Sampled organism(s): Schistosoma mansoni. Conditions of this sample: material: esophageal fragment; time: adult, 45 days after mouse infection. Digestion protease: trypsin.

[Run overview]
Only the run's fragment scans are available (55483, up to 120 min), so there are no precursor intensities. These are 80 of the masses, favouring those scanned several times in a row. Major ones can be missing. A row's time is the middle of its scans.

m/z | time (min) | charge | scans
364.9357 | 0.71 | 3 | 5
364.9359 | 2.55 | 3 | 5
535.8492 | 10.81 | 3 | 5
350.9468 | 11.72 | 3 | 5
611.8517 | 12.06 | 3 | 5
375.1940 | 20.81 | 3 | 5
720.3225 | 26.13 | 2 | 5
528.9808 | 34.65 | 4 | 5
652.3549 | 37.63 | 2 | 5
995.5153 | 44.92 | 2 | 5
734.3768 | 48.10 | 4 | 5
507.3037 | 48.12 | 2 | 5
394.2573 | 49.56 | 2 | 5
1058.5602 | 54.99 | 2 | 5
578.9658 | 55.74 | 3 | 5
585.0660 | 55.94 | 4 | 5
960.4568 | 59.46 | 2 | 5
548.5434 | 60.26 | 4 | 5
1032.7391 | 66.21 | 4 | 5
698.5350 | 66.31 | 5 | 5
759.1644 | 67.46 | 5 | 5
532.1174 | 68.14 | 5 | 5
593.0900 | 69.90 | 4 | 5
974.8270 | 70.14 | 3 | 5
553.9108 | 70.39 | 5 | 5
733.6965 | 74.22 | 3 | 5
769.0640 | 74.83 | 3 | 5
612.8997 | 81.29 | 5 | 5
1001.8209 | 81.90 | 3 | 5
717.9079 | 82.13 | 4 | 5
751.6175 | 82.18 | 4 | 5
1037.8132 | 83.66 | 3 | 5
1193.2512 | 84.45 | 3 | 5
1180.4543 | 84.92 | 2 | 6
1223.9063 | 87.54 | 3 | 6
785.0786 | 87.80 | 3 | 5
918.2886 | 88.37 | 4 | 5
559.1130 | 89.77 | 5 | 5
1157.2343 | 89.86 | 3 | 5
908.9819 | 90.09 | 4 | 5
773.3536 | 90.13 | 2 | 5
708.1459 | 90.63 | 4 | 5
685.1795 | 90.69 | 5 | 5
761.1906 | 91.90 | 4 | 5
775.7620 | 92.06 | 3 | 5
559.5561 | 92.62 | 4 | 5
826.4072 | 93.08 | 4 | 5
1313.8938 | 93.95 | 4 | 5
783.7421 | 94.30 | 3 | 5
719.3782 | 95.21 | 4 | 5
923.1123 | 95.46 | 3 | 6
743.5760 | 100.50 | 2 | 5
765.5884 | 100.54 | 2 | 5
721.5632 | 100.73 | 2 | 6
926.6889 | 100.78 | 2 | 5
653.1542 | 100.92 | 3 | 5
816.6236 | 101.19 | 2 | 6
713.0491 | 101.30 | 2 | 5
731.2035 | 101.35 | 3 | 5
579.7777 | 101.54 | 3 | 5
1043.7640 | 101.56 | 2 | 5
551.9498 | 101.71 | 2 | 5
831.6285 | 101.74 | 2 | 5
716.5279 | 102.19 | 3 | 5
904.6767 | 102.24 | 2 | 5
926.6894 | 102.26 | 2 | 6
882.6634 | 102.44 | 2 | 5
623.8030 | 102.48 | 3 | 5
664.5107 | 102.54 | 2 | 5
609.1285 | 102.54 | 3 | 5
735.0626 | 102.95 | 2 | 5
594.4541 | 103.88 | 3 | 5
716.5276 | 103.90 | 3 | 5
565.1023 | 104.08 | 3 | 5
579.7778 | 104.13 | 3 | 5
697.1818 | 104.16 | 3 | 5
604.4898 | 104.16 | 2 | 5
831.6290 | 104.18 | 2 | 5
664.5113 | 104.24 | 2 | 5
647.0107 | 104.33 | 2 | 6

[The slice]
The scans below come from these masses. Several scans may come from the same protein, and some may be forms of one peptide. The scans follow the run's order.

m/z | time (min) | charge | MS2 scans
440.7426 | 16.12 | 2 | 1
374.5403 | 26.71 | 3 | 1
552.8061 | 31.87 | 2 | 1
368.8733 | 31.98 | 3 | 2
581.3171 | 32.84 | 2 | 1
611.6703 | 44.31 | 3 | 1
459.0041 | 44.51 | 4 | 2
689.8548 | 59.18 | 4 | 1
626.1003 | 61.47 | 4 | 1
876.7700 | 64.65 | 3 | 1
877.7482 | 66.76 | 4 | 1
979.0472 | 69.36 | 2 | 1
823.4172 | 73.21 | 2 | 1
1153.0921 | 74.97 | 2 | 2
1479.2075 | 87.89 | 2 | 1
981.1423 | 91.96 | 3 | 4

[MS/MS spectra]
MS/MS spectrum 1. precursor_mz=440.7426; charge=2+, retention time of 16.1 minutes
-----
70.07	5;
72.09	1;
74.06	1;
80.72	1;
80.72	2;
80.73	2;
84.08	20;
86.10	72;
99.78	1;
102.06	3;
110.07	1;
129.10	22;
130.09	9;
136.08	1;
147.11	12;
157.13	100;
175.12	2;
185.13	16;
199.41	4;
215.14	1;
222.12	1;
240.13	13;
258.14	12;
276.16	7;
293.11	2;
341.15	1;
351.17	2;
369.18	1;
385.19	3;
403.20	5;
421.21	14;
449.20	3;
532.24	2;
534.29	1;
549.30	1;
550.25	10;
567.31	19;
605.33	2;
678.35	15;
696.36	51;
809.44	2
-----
Best candidate: AIEKYEK (0.99)
From: Elongation factor 1-alpha (G4VAD2)
Assigned peaks: 84.08 -> Imm-K-NH3 | 86.10 -> Imm-L/I | 102.06 -> Imm-E | 129.10 -> y1-H2O | 130.09 -> y1-NH3 | 136.08 -> Imm-Y | 147.11 -> y1 | 157.13 -> a2 | 185.13 -> b2 | 258.14 -> y2-H2O | 276.16 -> y2 | 293.11 -> int(YE) | 421.21 -> y3-H2O | 534.29 -> int(IEKY) | 549.30 -> y4-H2O | 550.25 -> int(EKYE) | 567.31 -> y4 | 605.33 -> b5 | 678.35 -> y5-H2O | 696.36 -> y5 | 809.44 -> y6

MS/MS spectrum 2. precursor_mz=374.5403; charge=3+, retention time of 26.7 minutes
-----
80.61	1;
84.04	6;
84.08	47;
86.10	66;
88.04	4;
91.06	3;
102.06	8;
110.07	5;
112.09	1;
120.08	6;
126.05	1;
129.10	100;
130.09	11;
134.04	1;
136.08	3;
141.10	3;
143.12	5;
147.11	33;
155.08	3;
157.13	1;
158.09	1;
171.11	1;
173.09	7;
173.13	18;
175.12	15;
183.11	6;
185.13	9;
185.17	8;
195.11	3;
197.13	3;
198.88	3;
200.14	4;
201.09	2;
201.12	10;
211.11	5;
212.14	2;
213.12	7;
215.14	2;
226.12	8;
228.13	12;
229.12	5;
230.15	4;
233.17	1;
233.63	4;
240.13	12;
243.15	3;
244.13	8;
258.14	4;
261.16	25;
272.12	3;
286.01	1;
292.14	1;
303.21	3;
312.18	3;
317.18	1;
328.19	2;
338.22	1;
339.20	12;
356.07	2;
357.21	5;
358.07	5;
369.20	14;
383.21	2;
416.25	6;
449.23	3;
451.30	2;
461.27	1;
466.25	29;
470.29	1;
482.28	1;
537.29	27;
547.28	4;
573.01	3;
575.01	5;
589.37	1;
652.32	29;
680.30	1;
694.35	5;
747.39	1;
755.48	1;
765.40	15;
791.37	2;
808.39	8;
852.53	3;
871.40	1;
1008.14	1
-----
Best candidate: (+57.02)-VTVIDAPGHR (0.70); other (0.30)
From: Elongation factor 1-alpha (G4VAD2), if the peptide is right
Assigned peaks: 86.10 -> Imm-L/I | 88.04 -> Imm-D | 110.07 -> Imm-H | 112.09 -> Imm-R-NH3 | 129.10 -> a1 | 155.08 -> int(PG) | 158.09 -> y1-NH3 | 173.13 -> int(TV-CO) | 175.12 -> y1 | 183.11 -> int(TV-H2O) | 201.12 -> int(TV) | 226.12 -> int(APG) | 229.12 -> int(ID) | 230.15 -> a2 | 233.63 -> y4++ | 240.13 -> b2-H2O | 258.14 -> b2 | 292.14 -> int(PGH) | 312.18 -> y2 | 328.19 -> int(VID) | 339.20 -> b3-H2O | 357.21 -> b3 | 369.20 -> y3 | 449.23 -> y4-NH3 | 466.25 -> y4 | 470.29 -> b4 | 537.29 -> y5 | 652.32 -> y6 | 747.39 -> y7-H2O | 765.40 -> y7

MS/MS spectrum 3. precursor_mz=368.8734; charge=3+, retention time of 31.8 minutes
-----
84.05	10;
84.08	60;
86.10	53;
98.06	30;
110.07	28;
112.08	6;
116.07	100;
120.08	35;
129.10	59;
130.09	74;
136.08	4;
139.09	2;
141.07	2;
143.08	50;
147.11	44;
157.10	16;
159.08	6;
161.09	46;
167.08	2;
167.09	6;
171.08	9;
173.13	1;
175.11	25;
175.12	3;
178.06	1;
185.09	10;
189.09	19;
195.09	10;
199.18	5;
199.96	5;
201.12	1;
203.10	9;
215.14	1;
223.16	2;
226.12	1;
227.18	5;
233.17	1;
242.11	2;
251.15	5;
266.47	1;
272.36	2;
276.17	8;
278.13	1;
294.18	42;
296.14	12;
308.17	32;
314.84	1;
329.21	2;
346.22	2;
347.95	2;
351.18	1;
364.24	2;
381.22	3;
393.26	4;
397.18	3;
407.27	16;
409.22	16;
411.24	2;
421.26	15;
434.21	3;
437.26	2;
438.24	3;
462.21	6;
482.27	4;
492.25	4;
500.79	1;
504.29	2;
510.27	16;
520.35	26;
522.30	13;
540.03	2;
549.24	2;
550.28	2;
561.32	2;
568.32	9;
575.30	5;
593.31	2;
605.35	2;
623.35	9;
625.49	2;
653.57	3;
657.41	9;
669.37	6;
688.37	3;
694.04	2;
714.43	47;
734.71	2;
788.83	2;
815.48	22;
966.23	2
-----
Best candidate: STTTGHLIFK (0.99)
From: Elongation factor 1-alpha (G4VAD2)
Assigned peaks: 84.08 -> Imm-K-NH3 | 86.10 -> Imm-L/I | 110.07 -> Imm-H | 120.08 -> Imm-F | 129.10 -> y1-H2O | 130.09 -> y1-NH3 | 141.07 -> int(TG-H2O) | 147.11 -> y1 | 159.08 -> int(TG) | 161.09 -> a2 | 167.09 -> int(GH-CO) | 171.08 -> b2-H2O | 175.11 -> int(TT-CO) | 185.09 -> int(TT-H2O) | 189.09 -> b2 | 195.09 -> int(GH) | 199.18 -> int(LI-CO) | 203.10 -> int(TT) | 223.16 -> int(HL-CO) | 227.18 -> int(LI) | 251.15 -> int(HL) | 276.17 -> y2-H2O | 278.13 -> int(TGH-H2O) | 294.18 -> y2 | 296.14 -> int(TGH) | 308.17 -> int(GHL) | 329.21 -> y5++ | 364.24 -> int(HLI) | 397.18 -> int(TTGH) | 407.27 -> y3 | 409.22 -> int(TGHL) | 421.26 -> int(GHLI) | 520.35 -> y4 | 657.41 -> y5 | 714.43 -> y6 | 815.48 -> y7

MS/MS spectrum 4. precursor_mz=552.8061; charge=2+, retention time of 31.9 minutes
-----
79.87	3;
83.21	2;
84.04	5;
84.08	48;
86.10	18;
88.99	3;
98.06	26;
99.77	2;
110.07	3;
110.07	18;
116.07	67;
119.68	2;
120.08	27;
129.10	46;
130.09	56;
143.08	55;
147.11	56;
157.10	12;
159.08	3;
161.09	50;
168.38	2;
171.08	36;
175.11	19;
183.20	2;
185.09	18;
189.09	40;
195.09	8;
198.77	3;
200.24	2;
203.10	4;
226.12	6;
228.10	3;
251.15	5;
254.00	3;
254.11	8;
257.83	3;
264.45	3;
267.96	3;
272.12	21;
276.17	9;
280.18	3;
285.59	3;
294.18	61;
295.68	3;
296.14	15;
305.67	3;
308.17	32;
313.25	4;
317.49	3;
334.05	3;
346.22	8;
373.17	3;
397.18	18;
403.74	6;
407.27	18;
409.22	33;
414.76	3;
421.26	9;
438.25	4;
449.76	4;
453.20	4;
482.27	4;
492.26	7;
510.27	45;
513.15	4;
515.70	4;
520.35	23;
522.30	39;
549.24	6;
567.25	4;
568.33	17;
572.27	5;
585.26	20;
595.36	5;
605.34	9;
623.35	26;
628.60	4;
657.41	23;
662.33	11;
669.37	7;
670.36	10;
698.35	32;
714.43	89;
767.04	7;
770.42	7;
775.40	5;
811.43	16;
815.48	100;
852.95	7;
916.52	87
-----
Same neutral mass as scan 3, at another charge and at about the same time. Shared peaks include scan 3's b2, y1, y2, y3, y4, y5, y6 and y7.
Best candidate: STTTGHLIFK (0.99)
From: Elongation factor 1-alpha (G4VAD2)
Assigned peaks: 84.08 -> Imm-K-NH3 | 86.10 -> Imm-L/I | 110.07 -> Imm-H | 120.08 -> Imm-F | 129.10 -> y1-H2O | 130.09 -> y1-NH3 | 147.11 -> y1 | 159.08 -> int(TG) | 161.09 -> a2 | 171.08 -> b2-H2O | 175.11 -> int(TT-CO) | 185.09 -> int(TT-H2O) | 189.09 -> b2 | 195.09 -> int(GH) | 203.10 -> int(TT) | 251.15 -> int(HL) | 272.12 -> b3-H2O | 276.17 -> y2-H2O | 294.18 -> y2 | 296.14 -> int(TGH) | 308.17 -> int(GHL) | 373.17 -> b4-H2O | 397.18 -> int(TTGH) | 407.27 -> y3 | 409.22 -> int(TGHL) | 421.26 -> int(GHLI) | 449.76 -> y8-H2O++ | 520.35 -> y4 | 567.25 -> b6-H2O | 585.26 -> b6 | 657.41 -> y5 | 670.36 -> a7 | 698.35 -> b7 | 714.43 -> y6 | 811.43 -> b8 | 815.48 -> y7 | 916.52 -> y8

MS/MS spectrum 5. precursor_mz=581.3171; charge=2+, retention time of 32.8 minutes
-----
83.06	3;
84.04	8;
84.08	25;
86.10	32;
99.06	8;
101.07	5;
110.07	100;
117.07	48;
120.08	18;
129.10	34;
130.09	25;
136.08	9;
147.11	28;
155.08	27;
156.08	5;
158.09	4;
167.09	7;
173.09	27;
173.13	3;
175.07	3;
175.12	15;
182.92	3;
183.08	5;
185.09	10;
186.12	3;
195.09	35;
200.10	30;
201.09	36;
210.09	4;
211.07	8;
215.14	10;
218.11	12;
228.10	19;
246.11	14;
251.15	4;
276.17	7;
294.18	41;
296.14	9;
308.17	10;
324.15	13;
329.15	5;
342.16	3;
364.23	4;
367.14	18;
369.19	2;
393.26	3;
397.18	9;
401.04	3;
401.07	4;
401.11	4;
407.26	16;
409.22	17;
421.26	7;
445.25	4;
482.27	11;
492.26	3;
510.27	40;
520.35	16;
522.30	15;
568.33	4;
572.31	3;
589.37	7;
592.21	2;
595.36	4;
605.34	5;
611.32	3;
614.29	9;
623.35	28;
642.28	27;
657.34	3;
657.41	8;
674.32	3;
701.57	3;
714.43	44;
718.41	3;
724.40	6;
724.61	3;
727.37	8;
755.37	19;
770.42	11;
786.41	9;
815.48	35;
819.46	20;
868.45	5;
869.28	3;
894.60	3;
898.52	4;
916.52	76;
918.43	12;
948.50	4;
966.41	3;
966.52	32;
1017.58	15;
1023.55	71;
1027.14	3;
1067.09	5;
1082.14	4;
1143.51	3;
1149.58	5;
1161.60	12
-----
Relative to scan 3, the neutral mass is about 57.02 Da heavier. The peaks in common include scan 3's y1, y2, y3, y4, y5, y6 and y7. Moved by the same mass: scan 3's b2 to 246.11.
Best candidate: (+57.02)-STTTGHLIFK (0.85); other (0.15)
From: Elongation factor 1-alpha (G4VAD2)
Assigned peaks: 84.08 -> Imm-K-NH3 | 86.10 -> Imm-L/I | 110.07 -> Imm-H | 117.07 -> a1 | 120.08 -> Imm-F | 129.10 -> y1-H2O | 130.09 -> y1-NH3 | 147.11 -> y1 | 167.09 -> int(GH-CO) | 195.09 -> int(GH) | 218.11 -> a2 | 228.10 -> b2-H2O | 246.11 -> b2 | 251.15 -> int(HL) | 276.17 -> y2-H2O | 294.18 -> y2 | 296.14 -> int(TGH) | 308.17 -> int(GHL) | 329.15 -> b3-H2O | 364.23 -> int(HLI) | 397.18 -> int(TTGH) | 407.26 -> y3 | 409.22 -> int(TGHL) | 421.26 -> int(GHLI) | 520.35 -> y4 | 572.31 -> prec-H2O++ | 614.29 -> a6 | 642.28 -> b6 | 657.41 -> y5 | 714.43 -> y6 | 727.37 -> a7 | 755.37 -> b7 | 815.48 -> y7 | 868.45 -> b8 | 898.52 -> y8-H2O | 916.52 -> y8 | 1017.58 -> y9

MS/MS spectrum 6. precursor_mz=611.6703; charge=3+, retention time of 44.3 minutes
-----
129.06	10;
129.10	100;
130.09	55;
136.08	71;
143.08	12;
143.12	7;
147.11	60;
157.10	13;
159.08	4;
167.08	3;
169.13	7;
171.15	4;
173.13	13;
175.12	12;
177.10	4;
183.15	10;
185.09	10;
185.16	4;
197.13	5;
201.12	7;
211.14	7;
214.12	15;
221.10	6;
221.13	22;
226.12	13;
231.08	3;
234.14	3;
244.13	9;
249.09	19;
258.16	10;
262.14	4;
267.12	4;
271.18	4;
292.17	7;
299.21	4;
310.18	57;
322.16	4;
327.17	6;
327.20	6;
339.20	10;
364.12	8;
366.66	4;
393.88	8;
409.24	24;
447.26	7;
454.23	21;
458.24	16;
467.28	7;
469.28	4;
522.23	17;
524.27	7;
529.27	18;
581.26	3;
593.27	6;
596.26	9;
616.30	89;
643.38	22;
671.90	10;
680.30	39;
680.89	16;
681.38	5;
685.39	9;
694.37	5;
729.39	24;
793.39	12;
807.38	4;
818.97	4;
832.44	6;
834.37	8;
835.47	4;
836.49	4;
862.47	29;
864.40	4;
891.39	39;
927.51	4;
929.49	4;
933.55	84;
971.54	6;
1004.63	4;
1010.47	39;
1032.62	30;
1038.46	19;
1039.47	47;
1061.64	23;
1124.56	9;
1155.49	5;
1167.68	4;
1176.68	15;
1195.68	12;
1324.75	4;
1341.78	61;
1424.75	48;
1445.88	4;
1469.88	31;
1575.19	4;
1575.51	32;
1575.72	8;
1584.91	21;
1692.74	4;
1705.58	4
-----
Best candidate: M(+15.99)TDKPLRIPLQDVYK (0.99)
From: Elongation factor 1-alpha (G4VAD2)
Assigned peaks: 129.10 -> y1-H2O | 130.09 -> y1-NH3 | 136.08 -> Imm-Y | 147.11 -> y1 | 185.09 -> b2-CH4SO | 221.10 -> a2 | 231.08 -> b2-H2O | 249.09 -> b2 | 292.17 -> y2-H2O | 310.18 -> y2 | 339.20 -> int(PLQ) | 364.12 -> b3 | 409.24 -> y3 | 454.23 -> int(PLQD) | 524.27 -> y4 | 862.47 -> y7 | 971.54 -> b8 | 1324.75 -> y11-NH3 | 1341.78 -> y11 | 1424.75 -> b12 | 1469.88 -> y12 | 1584.91 -> y13
Likely also present: TFDREGQGFISAAEM(+15.99)R [z=3] - 175.12 -> y1 | 322.16 -> y2 | 522.23 -> y4 | 593.27 -> y5 | 680.30 -> y6 | 793.39 -> y7 | 834.37 -> b7 | 891.39 -> b8 | 1038.46 -> b9

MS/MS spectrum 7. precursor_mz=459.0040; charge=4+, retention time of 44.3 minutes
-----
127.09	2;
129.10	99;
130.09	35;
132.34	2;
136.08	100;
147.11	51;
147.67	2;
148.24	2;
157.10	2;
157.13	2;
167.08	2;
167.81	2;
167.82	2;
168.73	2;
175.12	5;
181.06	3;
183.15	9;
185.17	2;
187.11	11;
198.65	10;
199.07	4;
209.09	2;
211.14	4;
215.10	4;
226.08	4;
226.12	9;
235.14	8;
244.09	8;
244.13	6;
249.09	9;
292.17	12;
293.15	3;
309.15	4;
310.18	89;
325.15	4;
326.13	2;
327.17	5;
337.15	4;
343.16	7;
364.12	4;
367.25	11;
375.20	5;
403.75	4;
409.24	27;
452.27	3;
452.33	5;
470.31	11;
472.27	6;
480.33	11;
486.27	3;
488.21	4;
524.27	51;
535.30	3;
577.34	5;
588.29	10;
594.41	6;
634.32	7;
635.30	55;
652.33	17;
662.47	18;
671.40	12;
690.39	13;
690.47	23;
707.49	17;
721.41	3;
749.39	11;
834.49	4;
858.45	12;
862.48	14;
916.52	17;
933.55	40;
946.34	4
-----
Same neutral mass as scan 6, in a different charge state and at about the same time. Recurring here: that scan's b2, b3, y1, y2, y3, y4 and y7.
Best candidate: M(+15.99)TDKPLRIPLQDVYK (0.99)
From: Elongation factor 1-alpha (G4VAD2)
Assigned peaks: 129.10 -> y1-H2O | 130.09 -> y1-NH3 | 136.08 -> Imm-Y | 147.11 -> y1 | 183.15 -> int(PL-CO) | 187.11 -> int(DV-CO) | 211.14 -> int(PL) | 215.10 -> int(DV) | 244.09 -> int(QD) | 244.13 -> int(DK) | 249.09 -> b2 | 292.17 -> y2-H2O | 293.15 -> y2-NH3 | 310.18 -> y2 | 343.16 -> b6-NH3++ | 364.12 -> b3 | 367.25 -> int(PLR) | 409.24 -> y3 | 480.33 -> int(PLRI) | 486.27 -> b8++ | 524.27 -> y4 | 634.32 -> y5-H2O | 635.30 -> y5-NH3 | 652.33 -> y5 | 671.40 -> y11++ | 690.47 -> int(PLRIPL) | 834.49 -> y14-H2O++ | 858.45 -> b7 | 862.48 -> y7

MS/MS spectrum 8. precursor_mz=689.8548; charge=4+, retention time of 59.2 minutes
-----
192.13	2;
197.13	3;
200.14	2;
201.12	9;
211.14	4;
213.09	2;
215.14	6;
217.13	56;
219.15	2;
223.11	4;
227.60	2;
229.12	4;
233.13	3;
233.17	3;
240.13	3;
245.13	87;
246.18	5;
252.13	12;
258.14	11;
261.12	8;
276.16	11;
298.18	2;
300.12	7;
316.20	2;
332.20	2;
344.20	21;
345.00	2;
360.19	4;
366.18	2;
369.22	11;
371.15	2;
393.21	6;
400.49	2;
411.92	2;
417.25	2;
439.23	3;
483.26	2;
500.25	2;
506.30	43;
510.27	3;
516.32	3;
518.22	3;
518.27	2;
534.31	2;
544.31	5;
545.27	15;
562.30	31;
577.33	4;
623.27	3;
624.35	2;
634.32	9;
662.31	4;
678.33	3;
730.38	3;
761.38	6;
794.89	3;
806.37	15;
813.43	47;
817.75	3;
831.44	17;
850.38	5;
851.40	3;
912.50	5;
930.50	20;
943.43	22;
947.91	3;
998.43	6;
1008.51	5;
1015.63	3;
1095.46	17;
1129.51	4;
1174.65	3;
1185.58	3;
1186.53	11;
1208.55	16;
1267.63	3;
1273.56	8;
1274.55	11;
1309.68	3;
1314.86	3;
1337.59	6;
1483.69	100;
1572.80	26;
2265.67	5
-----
Best candidate: KVGYNPATVPFVPISGWHGDNMIEK (0.99)
From: Elongation factor 1-alpha (G4VAD2)
Assigned peaks: 197.13 -> int(VP) | 201.12 -> int(TV) | 211.14 -> b2-NH3 | 217.13 -> int(PF-CO) | 245.13 -> int(PF) | 252.13 -> y4-NH3++ | 258.14 -> y2-H2O | 276.16 -> y2 | 298.18 -> int(TVP) | 344.20 -> int(VPF) | 366.18 -> y6-H2O++ | 545.27 -> b5-NH3 | 562.30 -> b5 | 634.32 -> y5 | 678.33 -> int(PISGWH) | 730.38 -> b7 | 806.37 -> y7 | 813.43 -> b8-H2O | 831.44 -> b8 | 912.50 -> b9-H2O | 930.50 -> b9 | 943.43 -> y8 | 1129.51 -> y9 | 1186.53 -> y10 | 1273.56 -> y11 | 1483.69 -> y13

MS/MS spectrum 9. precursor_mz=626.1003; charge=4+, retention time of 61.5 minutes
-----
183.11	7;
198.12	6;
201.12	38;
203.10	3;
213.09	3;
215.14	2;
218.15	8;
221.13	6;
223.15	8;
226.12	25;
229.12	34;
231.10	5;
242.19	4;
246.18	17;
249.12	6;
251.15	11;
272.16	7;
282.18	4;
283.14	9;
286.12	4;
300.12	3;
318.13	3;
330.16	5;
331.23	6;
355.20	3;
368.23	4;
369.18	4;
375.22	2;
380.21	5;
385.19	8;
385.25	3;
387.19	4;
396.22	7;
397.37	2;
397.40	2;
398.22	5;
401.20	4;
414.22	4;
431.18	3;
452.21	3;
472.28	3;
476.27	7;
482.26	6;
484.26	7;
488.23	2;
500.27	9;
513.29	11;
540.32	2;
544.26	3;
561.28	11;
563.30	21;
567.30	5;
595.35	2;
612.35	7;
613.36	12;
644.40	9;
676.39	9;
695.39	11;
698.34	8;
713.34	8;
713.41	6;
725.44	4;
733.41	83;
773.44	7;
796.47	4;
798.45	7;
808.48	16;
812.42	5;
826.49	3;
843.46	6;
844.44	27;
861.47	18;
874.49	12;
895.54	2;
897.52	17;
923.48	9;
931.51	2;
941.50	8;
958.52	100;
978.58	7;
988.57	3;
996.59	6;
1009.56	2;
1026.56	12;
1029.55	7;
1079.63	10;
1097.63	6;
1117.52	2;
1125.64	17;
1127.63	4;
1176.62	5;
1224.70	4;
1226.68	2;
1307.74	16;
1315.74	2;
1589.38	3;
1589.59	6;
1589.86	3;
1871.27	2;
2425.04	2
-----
Best candidate: VETGIIKPGMVVTFAPQGLSTEVK (0.99)
From: Elongation factor 1-alpha (G4VAD2)
Assigned peaks: 198.12 -> int(PQ-CO) | 201.12 -> a2 | 203.10 -> int(ET-CO) | 213.09 -> int(ET-H2O) | 221.13 -> int(TF-CO) | 226.12 -> int(PQ) | 229.12 -> b2 | 231.10 -> int(ET) | 242.19 -> int(IK) | 246.18 -> y2 | 249.12 -> int(TF) | 272.16 -> int(TGI) | 283.14 -> int(PQG) | 286.12 -> int(PGM) | 300.12 -> int(STE-H2O) | 318.13 -> int(STE) | 330.16 -> b3 | 369.18 -> b4-H2O | 375.22 -> y3 | 385.19 -> int(PGMV) | 385.25 -> int(TGII) | 387.19 -> b4 | 396.22 -> int(PQGL) | 401.20 -> int(ETGI) | 414.22 -> int(KPGM) | 472.28 -> a5 | 476.27 -> y4 | 482.26 -> b5-H2O | 484.26 -> int(PGMVV) | 500.27 -> b5 | 563.30 -> y5 | 595.35 -> b6-H2O | 613.36 -> b6 | 676.39 -> y6 | 733.41 -> y7 | 843.46 -> y8-H2O | 844.44 -> y8-NH3 | 861.47 -> y8 | 941.50 -> y9-NH3 | 958.52 -> y9 | 1026.56 -> b10 | 1029.55 -> y10 | 1097.63 -> a11 | 1125.64 -> b11 | 1176.62 -> y11 | 1224.70 -> b12 | 1307.74 -> b13-H2O
Likely also present: HLFYHADTNKDGLLTEAEIIAK [z=4] - 218.15 -> y2 | 251.15 -> b2 | 331.23 -> y3 | 398.22 -> b3 | 561.28 -> b4 | 644.40 -> y6 | 698.34 -> b5 | 773.44 -> y7 | 874.49 -> y8

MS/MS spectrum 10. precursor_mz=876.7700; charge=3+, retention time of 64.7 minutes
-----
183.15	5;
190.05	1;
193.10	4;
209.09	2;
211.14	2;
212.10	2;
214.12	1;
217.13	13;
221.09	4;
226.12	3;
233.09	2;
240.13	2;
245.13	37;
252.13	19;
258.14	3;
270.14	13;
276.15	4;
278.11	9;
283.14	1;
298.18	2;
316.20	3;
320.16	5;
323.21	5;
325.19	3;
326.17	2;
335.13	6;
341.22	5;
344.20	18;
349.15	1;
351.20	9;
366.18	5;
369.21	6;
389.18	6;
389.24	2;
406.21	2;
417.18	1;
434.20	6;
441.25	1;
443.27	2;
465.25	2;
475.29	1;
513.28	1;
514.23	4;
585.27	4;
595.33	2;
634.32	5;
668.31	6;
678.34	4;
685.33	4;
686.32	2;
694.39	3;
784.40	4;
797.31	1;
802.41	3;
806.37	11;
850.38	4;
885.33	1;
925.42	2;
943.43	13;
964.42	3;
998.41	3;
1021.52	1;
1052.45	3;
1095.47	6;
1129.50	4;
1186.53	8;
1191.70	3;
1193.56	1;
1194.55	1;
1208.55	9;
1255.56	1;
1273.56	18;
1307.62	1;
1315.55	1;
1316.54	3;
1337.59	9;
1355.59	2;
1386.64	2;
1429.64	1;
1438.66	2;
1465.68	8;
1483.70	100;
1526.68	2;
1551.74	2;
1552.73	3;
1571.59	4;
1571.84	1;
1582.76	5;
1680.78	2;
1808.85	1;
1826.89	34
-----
Relative to scan 8, the neutral mass is about 128.10 Da lighter. Shared peaks include that scan's y2, y5, y7, y8, y9, y10, y11 and y13. Moved by the same mass: scan 8's b5 to 434.20 (b4 here), b9 to 802.41 (b8 here).
Best candidate: VGYNPATVPFVPISGWHGDNMIEK (0.99)
From: Elongation factor 1-alpha (G4VAD2)
Assigned peaks: 183.15 -> int(PI-CO) | 193.10 -> int(GY-CO) | 211.14 -> int(PI) | 212.10 -> int(NP) | 217.13 -> int(PF-CO) | 221.09 -> int(GY) | 245.13 -> int(PF) | 252.13 -> int(PAT-H2O) | 258.14 -> y2-H2O | 270.14 -> int(PAT) | 276.15 -> y2 | 278.11 -> int(YN) | 283.14 -> int(NPA) | 298.18 -> int(TVP) | 320.16 -> b3 | 335.13 -> int(GYN) | 344.20 -> int(VPF) | 369.21 -> int(PATV) | 389.24 -> y3 | 406.21 -> a4 | 417.18 -> b4-NH3 | 434.20 -> b4 | 441.25 -> int(PFVP) | 443.27 -> int(VPFV) | 514.23 -> b5-NH3 | 585.27 -> b6-NH3 | 634.32 -> y5 | 678.34 -> int(PISGWH) | 685.33 -> b7-H2O | 784.40 -> b8-H2O | 802.41 -> b8 | 806.37 -> y7 | 925.42 -> y8-H2O | 943.43 -> y8 | 1129.50 -> y9 | 1186.53 -> y10 | 1255.56 -> y11-H2O | 1273.56 -> y11 | 1386.64 -> y12 | 1465.68 -> y13-H2O | 1483.70 -> y13 | 1582.76 -> y14 | 1826.89 -> y16

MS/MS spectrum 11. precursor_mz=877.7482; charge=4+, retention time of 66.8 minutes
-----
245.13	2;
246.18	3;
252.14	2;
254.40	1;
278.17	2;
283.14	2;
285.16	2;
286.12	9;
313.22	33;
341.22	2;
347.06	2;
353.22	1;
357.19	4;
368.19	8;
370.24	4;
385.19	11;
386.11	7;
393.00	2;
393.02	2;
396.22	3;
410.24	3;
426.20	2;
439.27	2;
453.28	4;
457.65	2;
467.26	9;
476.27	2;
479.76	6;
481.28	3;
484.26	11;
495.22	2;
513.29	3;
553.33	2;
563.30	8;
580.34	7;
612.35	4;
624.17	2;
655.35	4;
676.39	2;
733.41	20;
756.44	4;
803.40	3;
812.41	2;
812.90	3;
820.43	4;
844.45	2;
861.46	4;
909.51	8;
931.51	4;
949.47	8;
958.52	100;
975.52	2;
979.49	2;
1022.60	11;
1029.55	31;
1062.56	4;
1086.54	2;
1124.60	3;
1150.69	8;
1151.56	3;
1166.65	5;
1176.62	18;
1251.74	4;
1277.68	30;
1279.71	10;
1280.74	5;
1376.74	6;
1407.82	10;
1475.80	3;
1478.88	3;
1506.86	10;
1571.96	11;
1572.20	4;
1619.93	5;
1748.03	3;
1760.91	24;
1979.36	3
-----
Relative to scan 9, the neutral mass is about 1006.59 Da heavier. Shared peaks include that scan's y4, y5, y6, y7, y8, y9, y10 and y11. Moved by the same mass: that scan's b5 to 1506.86 (b16 here), b6 to 1619.93 (b17 here).
Best candidate: IGGIGTVPVGRVETGIIKPGMVVTFAPQGLSTEVK (0.90)
From: Elongation factor 1-alpha (G4VAD2)
Assigned peaks: 246.18 -> y2 | 283.14 -> int(PQG) | 285.16 -> int(GGIG) | 286.12 -> int(PGM) | 313.22 -> a4 | 341.22 -> b4 | 353.22 -> int(VPVG) | 385.19 -> int(PGMV) | 396.22 -> int(PQGL) | 476.27 -> y4 | 479.76 -> y9++ | 481.28 -> b6-H2O | 484.26 -> int(PGMVV) | 563.30 -> y5 | 580.34 -> b7-H2O | 676.39 -> y6 | 733.41 -> y7 | 844.45 -> y8-NH3 | 861.46 -> y8 | 958.52 -> y9 | 1029.55 -> y10 | 1176.62 -> y11 | 1277.68 -> y12 | 1376.74 -> y13 | 1475.80 -> y14 | 1506.86 -> b16 | 1619.93 -> b17 | 1748.03 -> b18 | 1760.91 -> y17

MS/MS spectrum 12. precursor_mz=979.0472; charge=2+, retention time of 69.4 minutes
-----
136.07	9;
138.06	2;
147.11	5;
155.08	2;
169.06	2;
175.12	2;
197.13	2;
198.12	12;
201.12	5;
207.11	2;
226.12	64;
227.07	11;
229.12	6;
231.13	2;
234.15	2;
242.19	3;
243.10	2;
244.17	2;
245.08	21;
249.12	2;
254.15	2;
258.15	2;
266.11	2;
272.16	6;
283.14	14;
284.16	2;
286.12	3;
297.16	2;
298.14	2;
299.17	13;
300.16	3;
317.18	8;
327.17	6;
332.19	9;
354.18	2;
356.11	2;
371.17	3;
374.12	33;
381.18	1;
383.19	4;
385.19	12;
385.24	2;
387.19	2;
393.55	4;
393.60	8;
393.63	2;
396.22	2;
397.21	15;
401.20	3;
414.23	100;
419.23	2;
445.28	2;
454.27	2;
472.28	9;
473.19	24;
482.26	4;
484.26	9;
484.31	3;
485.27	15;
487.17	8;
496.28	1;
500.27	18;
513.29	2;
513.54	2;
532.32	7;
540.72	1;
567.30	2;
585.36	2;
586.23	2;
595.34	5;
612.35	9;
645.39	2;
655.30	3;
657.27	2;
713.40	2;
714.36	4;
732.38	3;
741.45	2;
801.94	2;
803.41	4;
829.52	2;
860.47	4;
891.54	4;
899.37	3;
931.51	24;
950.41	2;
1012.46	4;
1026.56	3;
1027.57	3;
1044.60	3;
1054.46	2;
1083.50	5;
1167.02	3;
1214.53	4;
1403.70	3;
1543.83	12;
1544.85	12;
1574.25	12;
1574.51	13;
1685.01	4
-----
Relative to scan 9, the neutral mass is about 544.29 Da lighter. The peaks in common include that scan's b2, b4, b5 and b10. Shifted by that mass: that scan's y8 to 317.18 (y3 here), y9 to 414.23 (y4 here), y10 to 485.27 (y5 here).
Best candidate: VETGIIKPGMVVTFAPQGL (0.90)
From: Elongation factor 1-alpha (G4VAD2)
Assigned peaks: 201.12 -> a2 | 229.12 -> b2 | 254.15 -> int(TGI-H2O) | 272.16 -> int(TGI) | 283.14 -> int(PQG) | 286.12 -> int(PGM) | 297.16 -> int(APQ) | 299.17 -> y3-H2O | 300.16 -> y3-NH3 | 317.18 -> y3 | 354.18 -> int(APQG) | 385.19 -> int(PGMV) | 385.24 -> int(TGII) | 387.19 -> b4 | 396.22 -> y4-H2O | 397.21 -> y4-NH3 | 401.20 -> int(ETGI) | 414.23 -> y4 | 419.23 -> int(VTFA) | 472.28 -> a5 | 482.26 -> b5-H2O | 484.26 -> int(PGMVV) | 485.27 -> y5 | 500.27 -> b5 | 595.34 -> b6-H2O | 741.45 -> b7 | 1026.56 -> b10 | 1027.57 -> b10 13C

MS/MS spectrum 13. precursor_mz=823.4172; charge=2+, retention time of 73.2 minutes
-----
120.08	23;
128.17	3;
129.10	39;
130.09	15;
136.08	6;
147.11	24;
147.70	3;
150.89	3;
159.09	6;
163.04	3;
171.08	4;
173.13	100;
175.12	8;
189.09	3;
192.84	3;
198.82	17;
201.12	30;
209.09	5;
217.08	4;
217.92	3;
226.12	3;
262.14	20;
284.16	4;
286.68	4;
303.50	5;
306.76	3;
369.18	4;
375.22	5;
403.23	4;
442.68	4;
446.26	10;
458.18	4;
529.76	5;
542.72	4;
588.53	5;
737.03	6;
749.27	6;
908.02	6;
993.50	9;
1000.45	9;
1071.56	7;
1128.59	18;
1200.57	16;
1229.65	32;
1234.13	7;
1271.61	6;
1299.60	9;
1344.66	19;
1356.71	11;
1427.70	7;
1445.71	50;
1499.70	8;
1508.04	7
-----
Best candidate: TVTDTGFTLLEALDK and a sodium ion in place of a proton (+21.982 Da), position not fixed by the fragments (0.90)
From: Elongation factor 1-alpha (G4VAD2)
Assigned peaks: 120.08 -> Imm-F | 129.10 -> y1-H2O | 130.09 -> y1-NH3 | 147.11 -> y1 | 173.13 -> a2 | 189.09 -> int(TD-CO) | 201.12 -> b2 | 217.08 -> int(TD) | 262.14 -> y2 | 284.16 -> b3-H2O | 375.22 -> y3 | 446.26 -> y4 | 1071.56 -> y9 | 1128.59 -> y10 | 1200.57 -> b11 | 1229.65 -> y11 | 1271.61 -> b12 | 1344.66 -> y12 | 1427.70 -> y13-H2O | 1445.71 -> y13

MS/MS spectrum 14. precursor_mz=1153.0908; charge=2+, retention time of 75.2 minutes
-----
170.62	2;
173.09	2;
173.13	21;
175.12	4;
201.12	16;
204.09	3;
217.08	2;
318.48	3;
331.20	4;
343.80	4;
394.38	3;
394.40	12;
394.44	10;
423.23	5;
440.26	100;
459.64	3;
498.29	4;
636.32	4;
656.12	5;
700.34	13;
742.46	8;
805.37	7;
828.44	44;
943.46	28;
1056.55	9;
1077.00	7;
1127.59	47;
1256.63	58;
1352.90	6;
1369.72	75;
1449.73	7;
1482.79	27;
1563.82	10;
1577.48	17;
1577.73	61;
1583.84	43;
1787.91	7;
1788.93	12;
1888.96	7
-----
Against scan 13, the neutral mass is about 659.35 Da heavier. The peaks in common include that scan's b2. Moved by the same mass: that scan's y10 to 1787.91 (y16 here), y11 to 1888.96 (y17 here).
Best candidate: TVTDTGFTLLEALDKMEPPAR (0.99)
From: Elongation factor 1-alpha (G4VAD2)
Assigned peaks: 173.13 -> a2 | 175.12 -> y1 | 201.12 -> b2 | 217.08 -> int(TD) | 423.23 -> y4-NH3 | 440.26 -> y4 | 700.34 -> y6 | 805.37 -> b8-H2O | 828.44 -> y7 | 943.46 -> y8 | 1056.55 -> y9 | 1127.59 -> y10 | 1256.63 -> y11 | 1369.72 -> y12 | 1482.79 -> y13 | 1583.84 -> y14 | 1787.91 -> y16 | 1888.96 -> y17

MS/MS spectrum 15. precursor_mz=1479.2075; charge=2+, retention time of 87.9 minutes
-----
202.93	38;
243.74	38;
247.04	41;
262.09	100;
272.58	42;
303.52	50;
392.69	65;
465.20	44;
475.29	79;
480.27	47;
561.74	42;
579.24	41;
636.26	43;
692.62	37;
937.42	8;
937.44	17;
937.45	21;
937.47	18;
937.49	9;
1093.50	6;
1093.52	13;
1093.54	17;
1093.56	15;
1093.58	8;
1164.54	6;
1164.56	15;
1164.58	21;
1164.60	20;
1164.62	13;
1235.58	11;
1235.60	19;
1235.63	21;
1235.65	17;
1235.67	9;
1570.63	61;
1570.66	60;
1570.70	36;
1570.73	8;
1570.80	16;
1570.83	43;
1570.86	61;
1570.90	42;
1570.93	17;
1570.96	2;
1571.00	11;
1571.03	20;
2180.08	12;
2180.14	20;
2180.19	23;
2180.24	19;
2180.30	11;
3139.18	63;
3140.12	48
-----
Best candidate: NM(+15.99)ITGTSQADC(+57.02)AMLIVAAGVGEFEAGISK (0.50); NMITGTSQADC(+57.02)AM(+15.99)LIVAAGVGEFEAGISK (0.10); other (0.40)
From: Elongation factor 1-alpha (G4VAD2), if the peptide is right
Assigned peaks (best match): 262.09 -> b2 | 475.29 -> y5 | 937.47 -> y9 | 1093.56 -> y11 | 1164.60 -> y12 | 1235.63 -> y13

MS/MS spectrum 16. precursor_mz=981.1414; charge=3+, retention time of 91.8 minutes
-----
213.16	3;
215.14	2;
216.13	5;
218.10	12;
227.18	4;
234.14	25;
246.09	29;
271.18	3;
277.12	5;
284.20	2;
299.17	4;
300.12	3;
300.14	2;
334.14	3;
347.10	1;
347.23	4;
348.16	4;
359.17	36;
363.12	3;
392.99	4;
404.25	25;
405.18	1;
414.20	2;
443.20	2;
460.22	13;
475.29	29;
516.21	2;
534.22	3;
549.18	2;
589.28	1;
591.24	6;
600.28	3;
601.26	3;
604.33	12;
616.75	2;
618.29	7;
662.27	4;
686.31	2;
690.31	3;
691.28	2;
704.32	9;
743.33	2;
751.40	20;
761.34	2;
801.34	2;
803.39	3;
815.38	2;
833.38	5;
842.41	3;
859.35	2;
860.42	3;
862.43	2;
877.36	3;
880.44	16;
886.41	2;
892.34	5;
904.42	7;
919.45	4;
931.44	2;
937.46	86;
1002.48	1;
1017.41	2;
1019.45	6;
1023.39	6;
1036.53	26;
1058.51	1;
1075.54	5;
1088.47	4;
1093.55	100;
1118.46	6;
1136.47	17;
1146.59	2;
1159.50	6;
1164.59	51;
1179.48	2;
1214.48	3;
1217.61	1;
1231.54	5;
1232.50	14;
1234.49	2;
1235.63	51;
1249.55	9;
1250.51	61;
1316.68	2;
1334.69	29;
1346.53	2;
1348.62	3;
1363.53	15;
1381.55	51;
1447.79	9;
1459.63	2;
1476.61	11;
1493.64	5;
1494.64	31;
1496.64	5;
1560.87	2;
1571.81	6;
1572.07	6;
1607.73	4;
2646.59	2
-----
Best candidate: NMITGTSQADC(+57.02)AMLIVAAGVGEFEAGISK (0.99)
From: Elongation factor 1-alpha (G4VAD2)
Assigned peaks: 215.14 -> int(IT) | 216.13 -> y2-H2O | 218.10 -> a2 | 227.18 -> int(LI) | 234.14 -> y2 | 246.09 -> b2 | 277.12 -> int(EF) | 284.20 -> int(IVA) | 299.17 -> int(VAAG) | 334.14 -> int(GEF) | 347.10 -> int(ADC(+57.02)) | 347.23 -> y3 | 348.16 -> int(FEA) | 359.17 -> b3 | 363.12 -> int(C(+57.02)AM) | 404.25 -> y4 | 405.18 -> int(FEAG) | 443.20 -> b4-NH3 | 460.22 -> b4 | 475.29 -> y5 | 600.28 -> b6-H2O | 601.26 -> b6-NH3 | 604.33 -> y6 | 618.29 -> b6 | 751.40 -> y7 | 815.38 -> b8-H2O | 833.38 -> b8 | 862.43 -> y8-H2O | 880.44 -> y8 | 886.41 -> b9-H2O | 904.42 -> b9 | 919.45 -> y9-H2O | 937.46 -> y9 | 1019.45 -> b10 | 1036.53 -> y10 | 1075.54 -> y11-H2O | 1093.55 -> y11 | 1146.59 -> y12-H2O | 1164.59 -> y12 | 1179.48 -> b11 | 1217.61 -> y13-H2O | 1232.50 -> b12-H2O | 1235.63 -> y13 | 1250.51 -> b12 | 1316.68 -> y14-H2O | 1334.69 -> y14 | 1363.53 -> b13-H2O | 1381.55 -> b13 | 1447.79 -> y15 | 1476.61 -> b14-H2O | 1494.64 -> b14 | 1560.87 -> y16 | 1607.73 -> b15

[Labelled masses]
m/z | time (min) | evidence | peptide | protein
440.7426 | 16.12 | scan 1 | AIEKYEK | Elongation factor 1-alpha (G4VAD2)
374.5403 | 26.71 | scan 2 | (+57.02)-VTVIDAPGHR (uncertain) | Elongation factor 1-alpha (G4VAD2), if the peptide is right
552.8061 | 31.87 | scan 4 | STTTGHLIFK | Elongation factor 1-alpha (G4VAD2)
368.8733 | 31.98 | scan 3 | STTTGHLIFK | Elongation factor 1-alpha (G4VAD2)
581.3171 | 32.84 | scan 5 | (+57.02)-STTTGHLIFK | Elongation factor 1-alpha (G4VAD2)
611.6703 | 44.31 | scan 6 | M(+15.99)TDKPLRIPLQDVYK | Elongation factor 1-alpha (G4VAD2)
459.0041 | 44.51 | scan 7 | M(+15.99)TDKPLRIPLQDVYK | Elongation factor 1-alpha (G4VAD2)
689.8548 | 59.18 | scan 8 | KVGYNPATVPFVPISGWHGDNMIEK | Elongation factor 1-alpha (G4VAD2)
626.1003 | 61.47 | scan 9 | VETGIIKPGMVVTFAPQGLSTEVK | Elongation factor 1-alpha (G4VAD2)
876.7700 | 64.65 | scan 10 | VGYNPATVPFVPISGWHGDNMIEK | Elongation factor 1-alpha (G4VAD2)
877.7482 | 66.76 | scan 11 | IGGIGTVPVGRVETGIIKPGMVVTFAPQGLSTEVK | Elongation factor 1-alpha (G4VAD2)
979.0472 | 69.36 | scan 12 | VETGIIKPGMVVTFAPQGL | Elongation factor 1-alpha (G4VAD2)
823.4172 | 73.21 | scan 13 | TVTDTGFTLLEALDK, carrying a sodium ion in place of a proton (+21.982 Da) at an undetermined site | Elongation factor 1-alpha (G4VAD2)
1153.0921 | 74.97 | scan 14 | TVTDTGFTLLEALDKMEPPAR | Elongation factor 1-alpha (G4VAD2)
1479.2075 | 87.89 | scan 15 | NM(+15.99)ITGTSQADC(+57.02)AMLIVAAGVGEFEAGISK (uncertain) | Elongation factor 1-alpha (G4VAD2), if the peptide is right
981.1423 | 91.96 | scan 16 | NMITGTSQADC(+57.02)AMLIVAAGVGEFEAGISK | Elongation factor 1-alpha (G4VAD2)

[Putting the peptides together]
- Scans 1, 3, 4, 5, 6, 7, 8, 9, 10, 11, 12, 13, 14 and 16: 11 peptides of Elongation factor 1-alpha (G4VAD2). These scans cover residues 21-30, 38-44, 101-129, 180-204 and 224-294 of its 465 residues. Scans 2 and 15 may belong here too.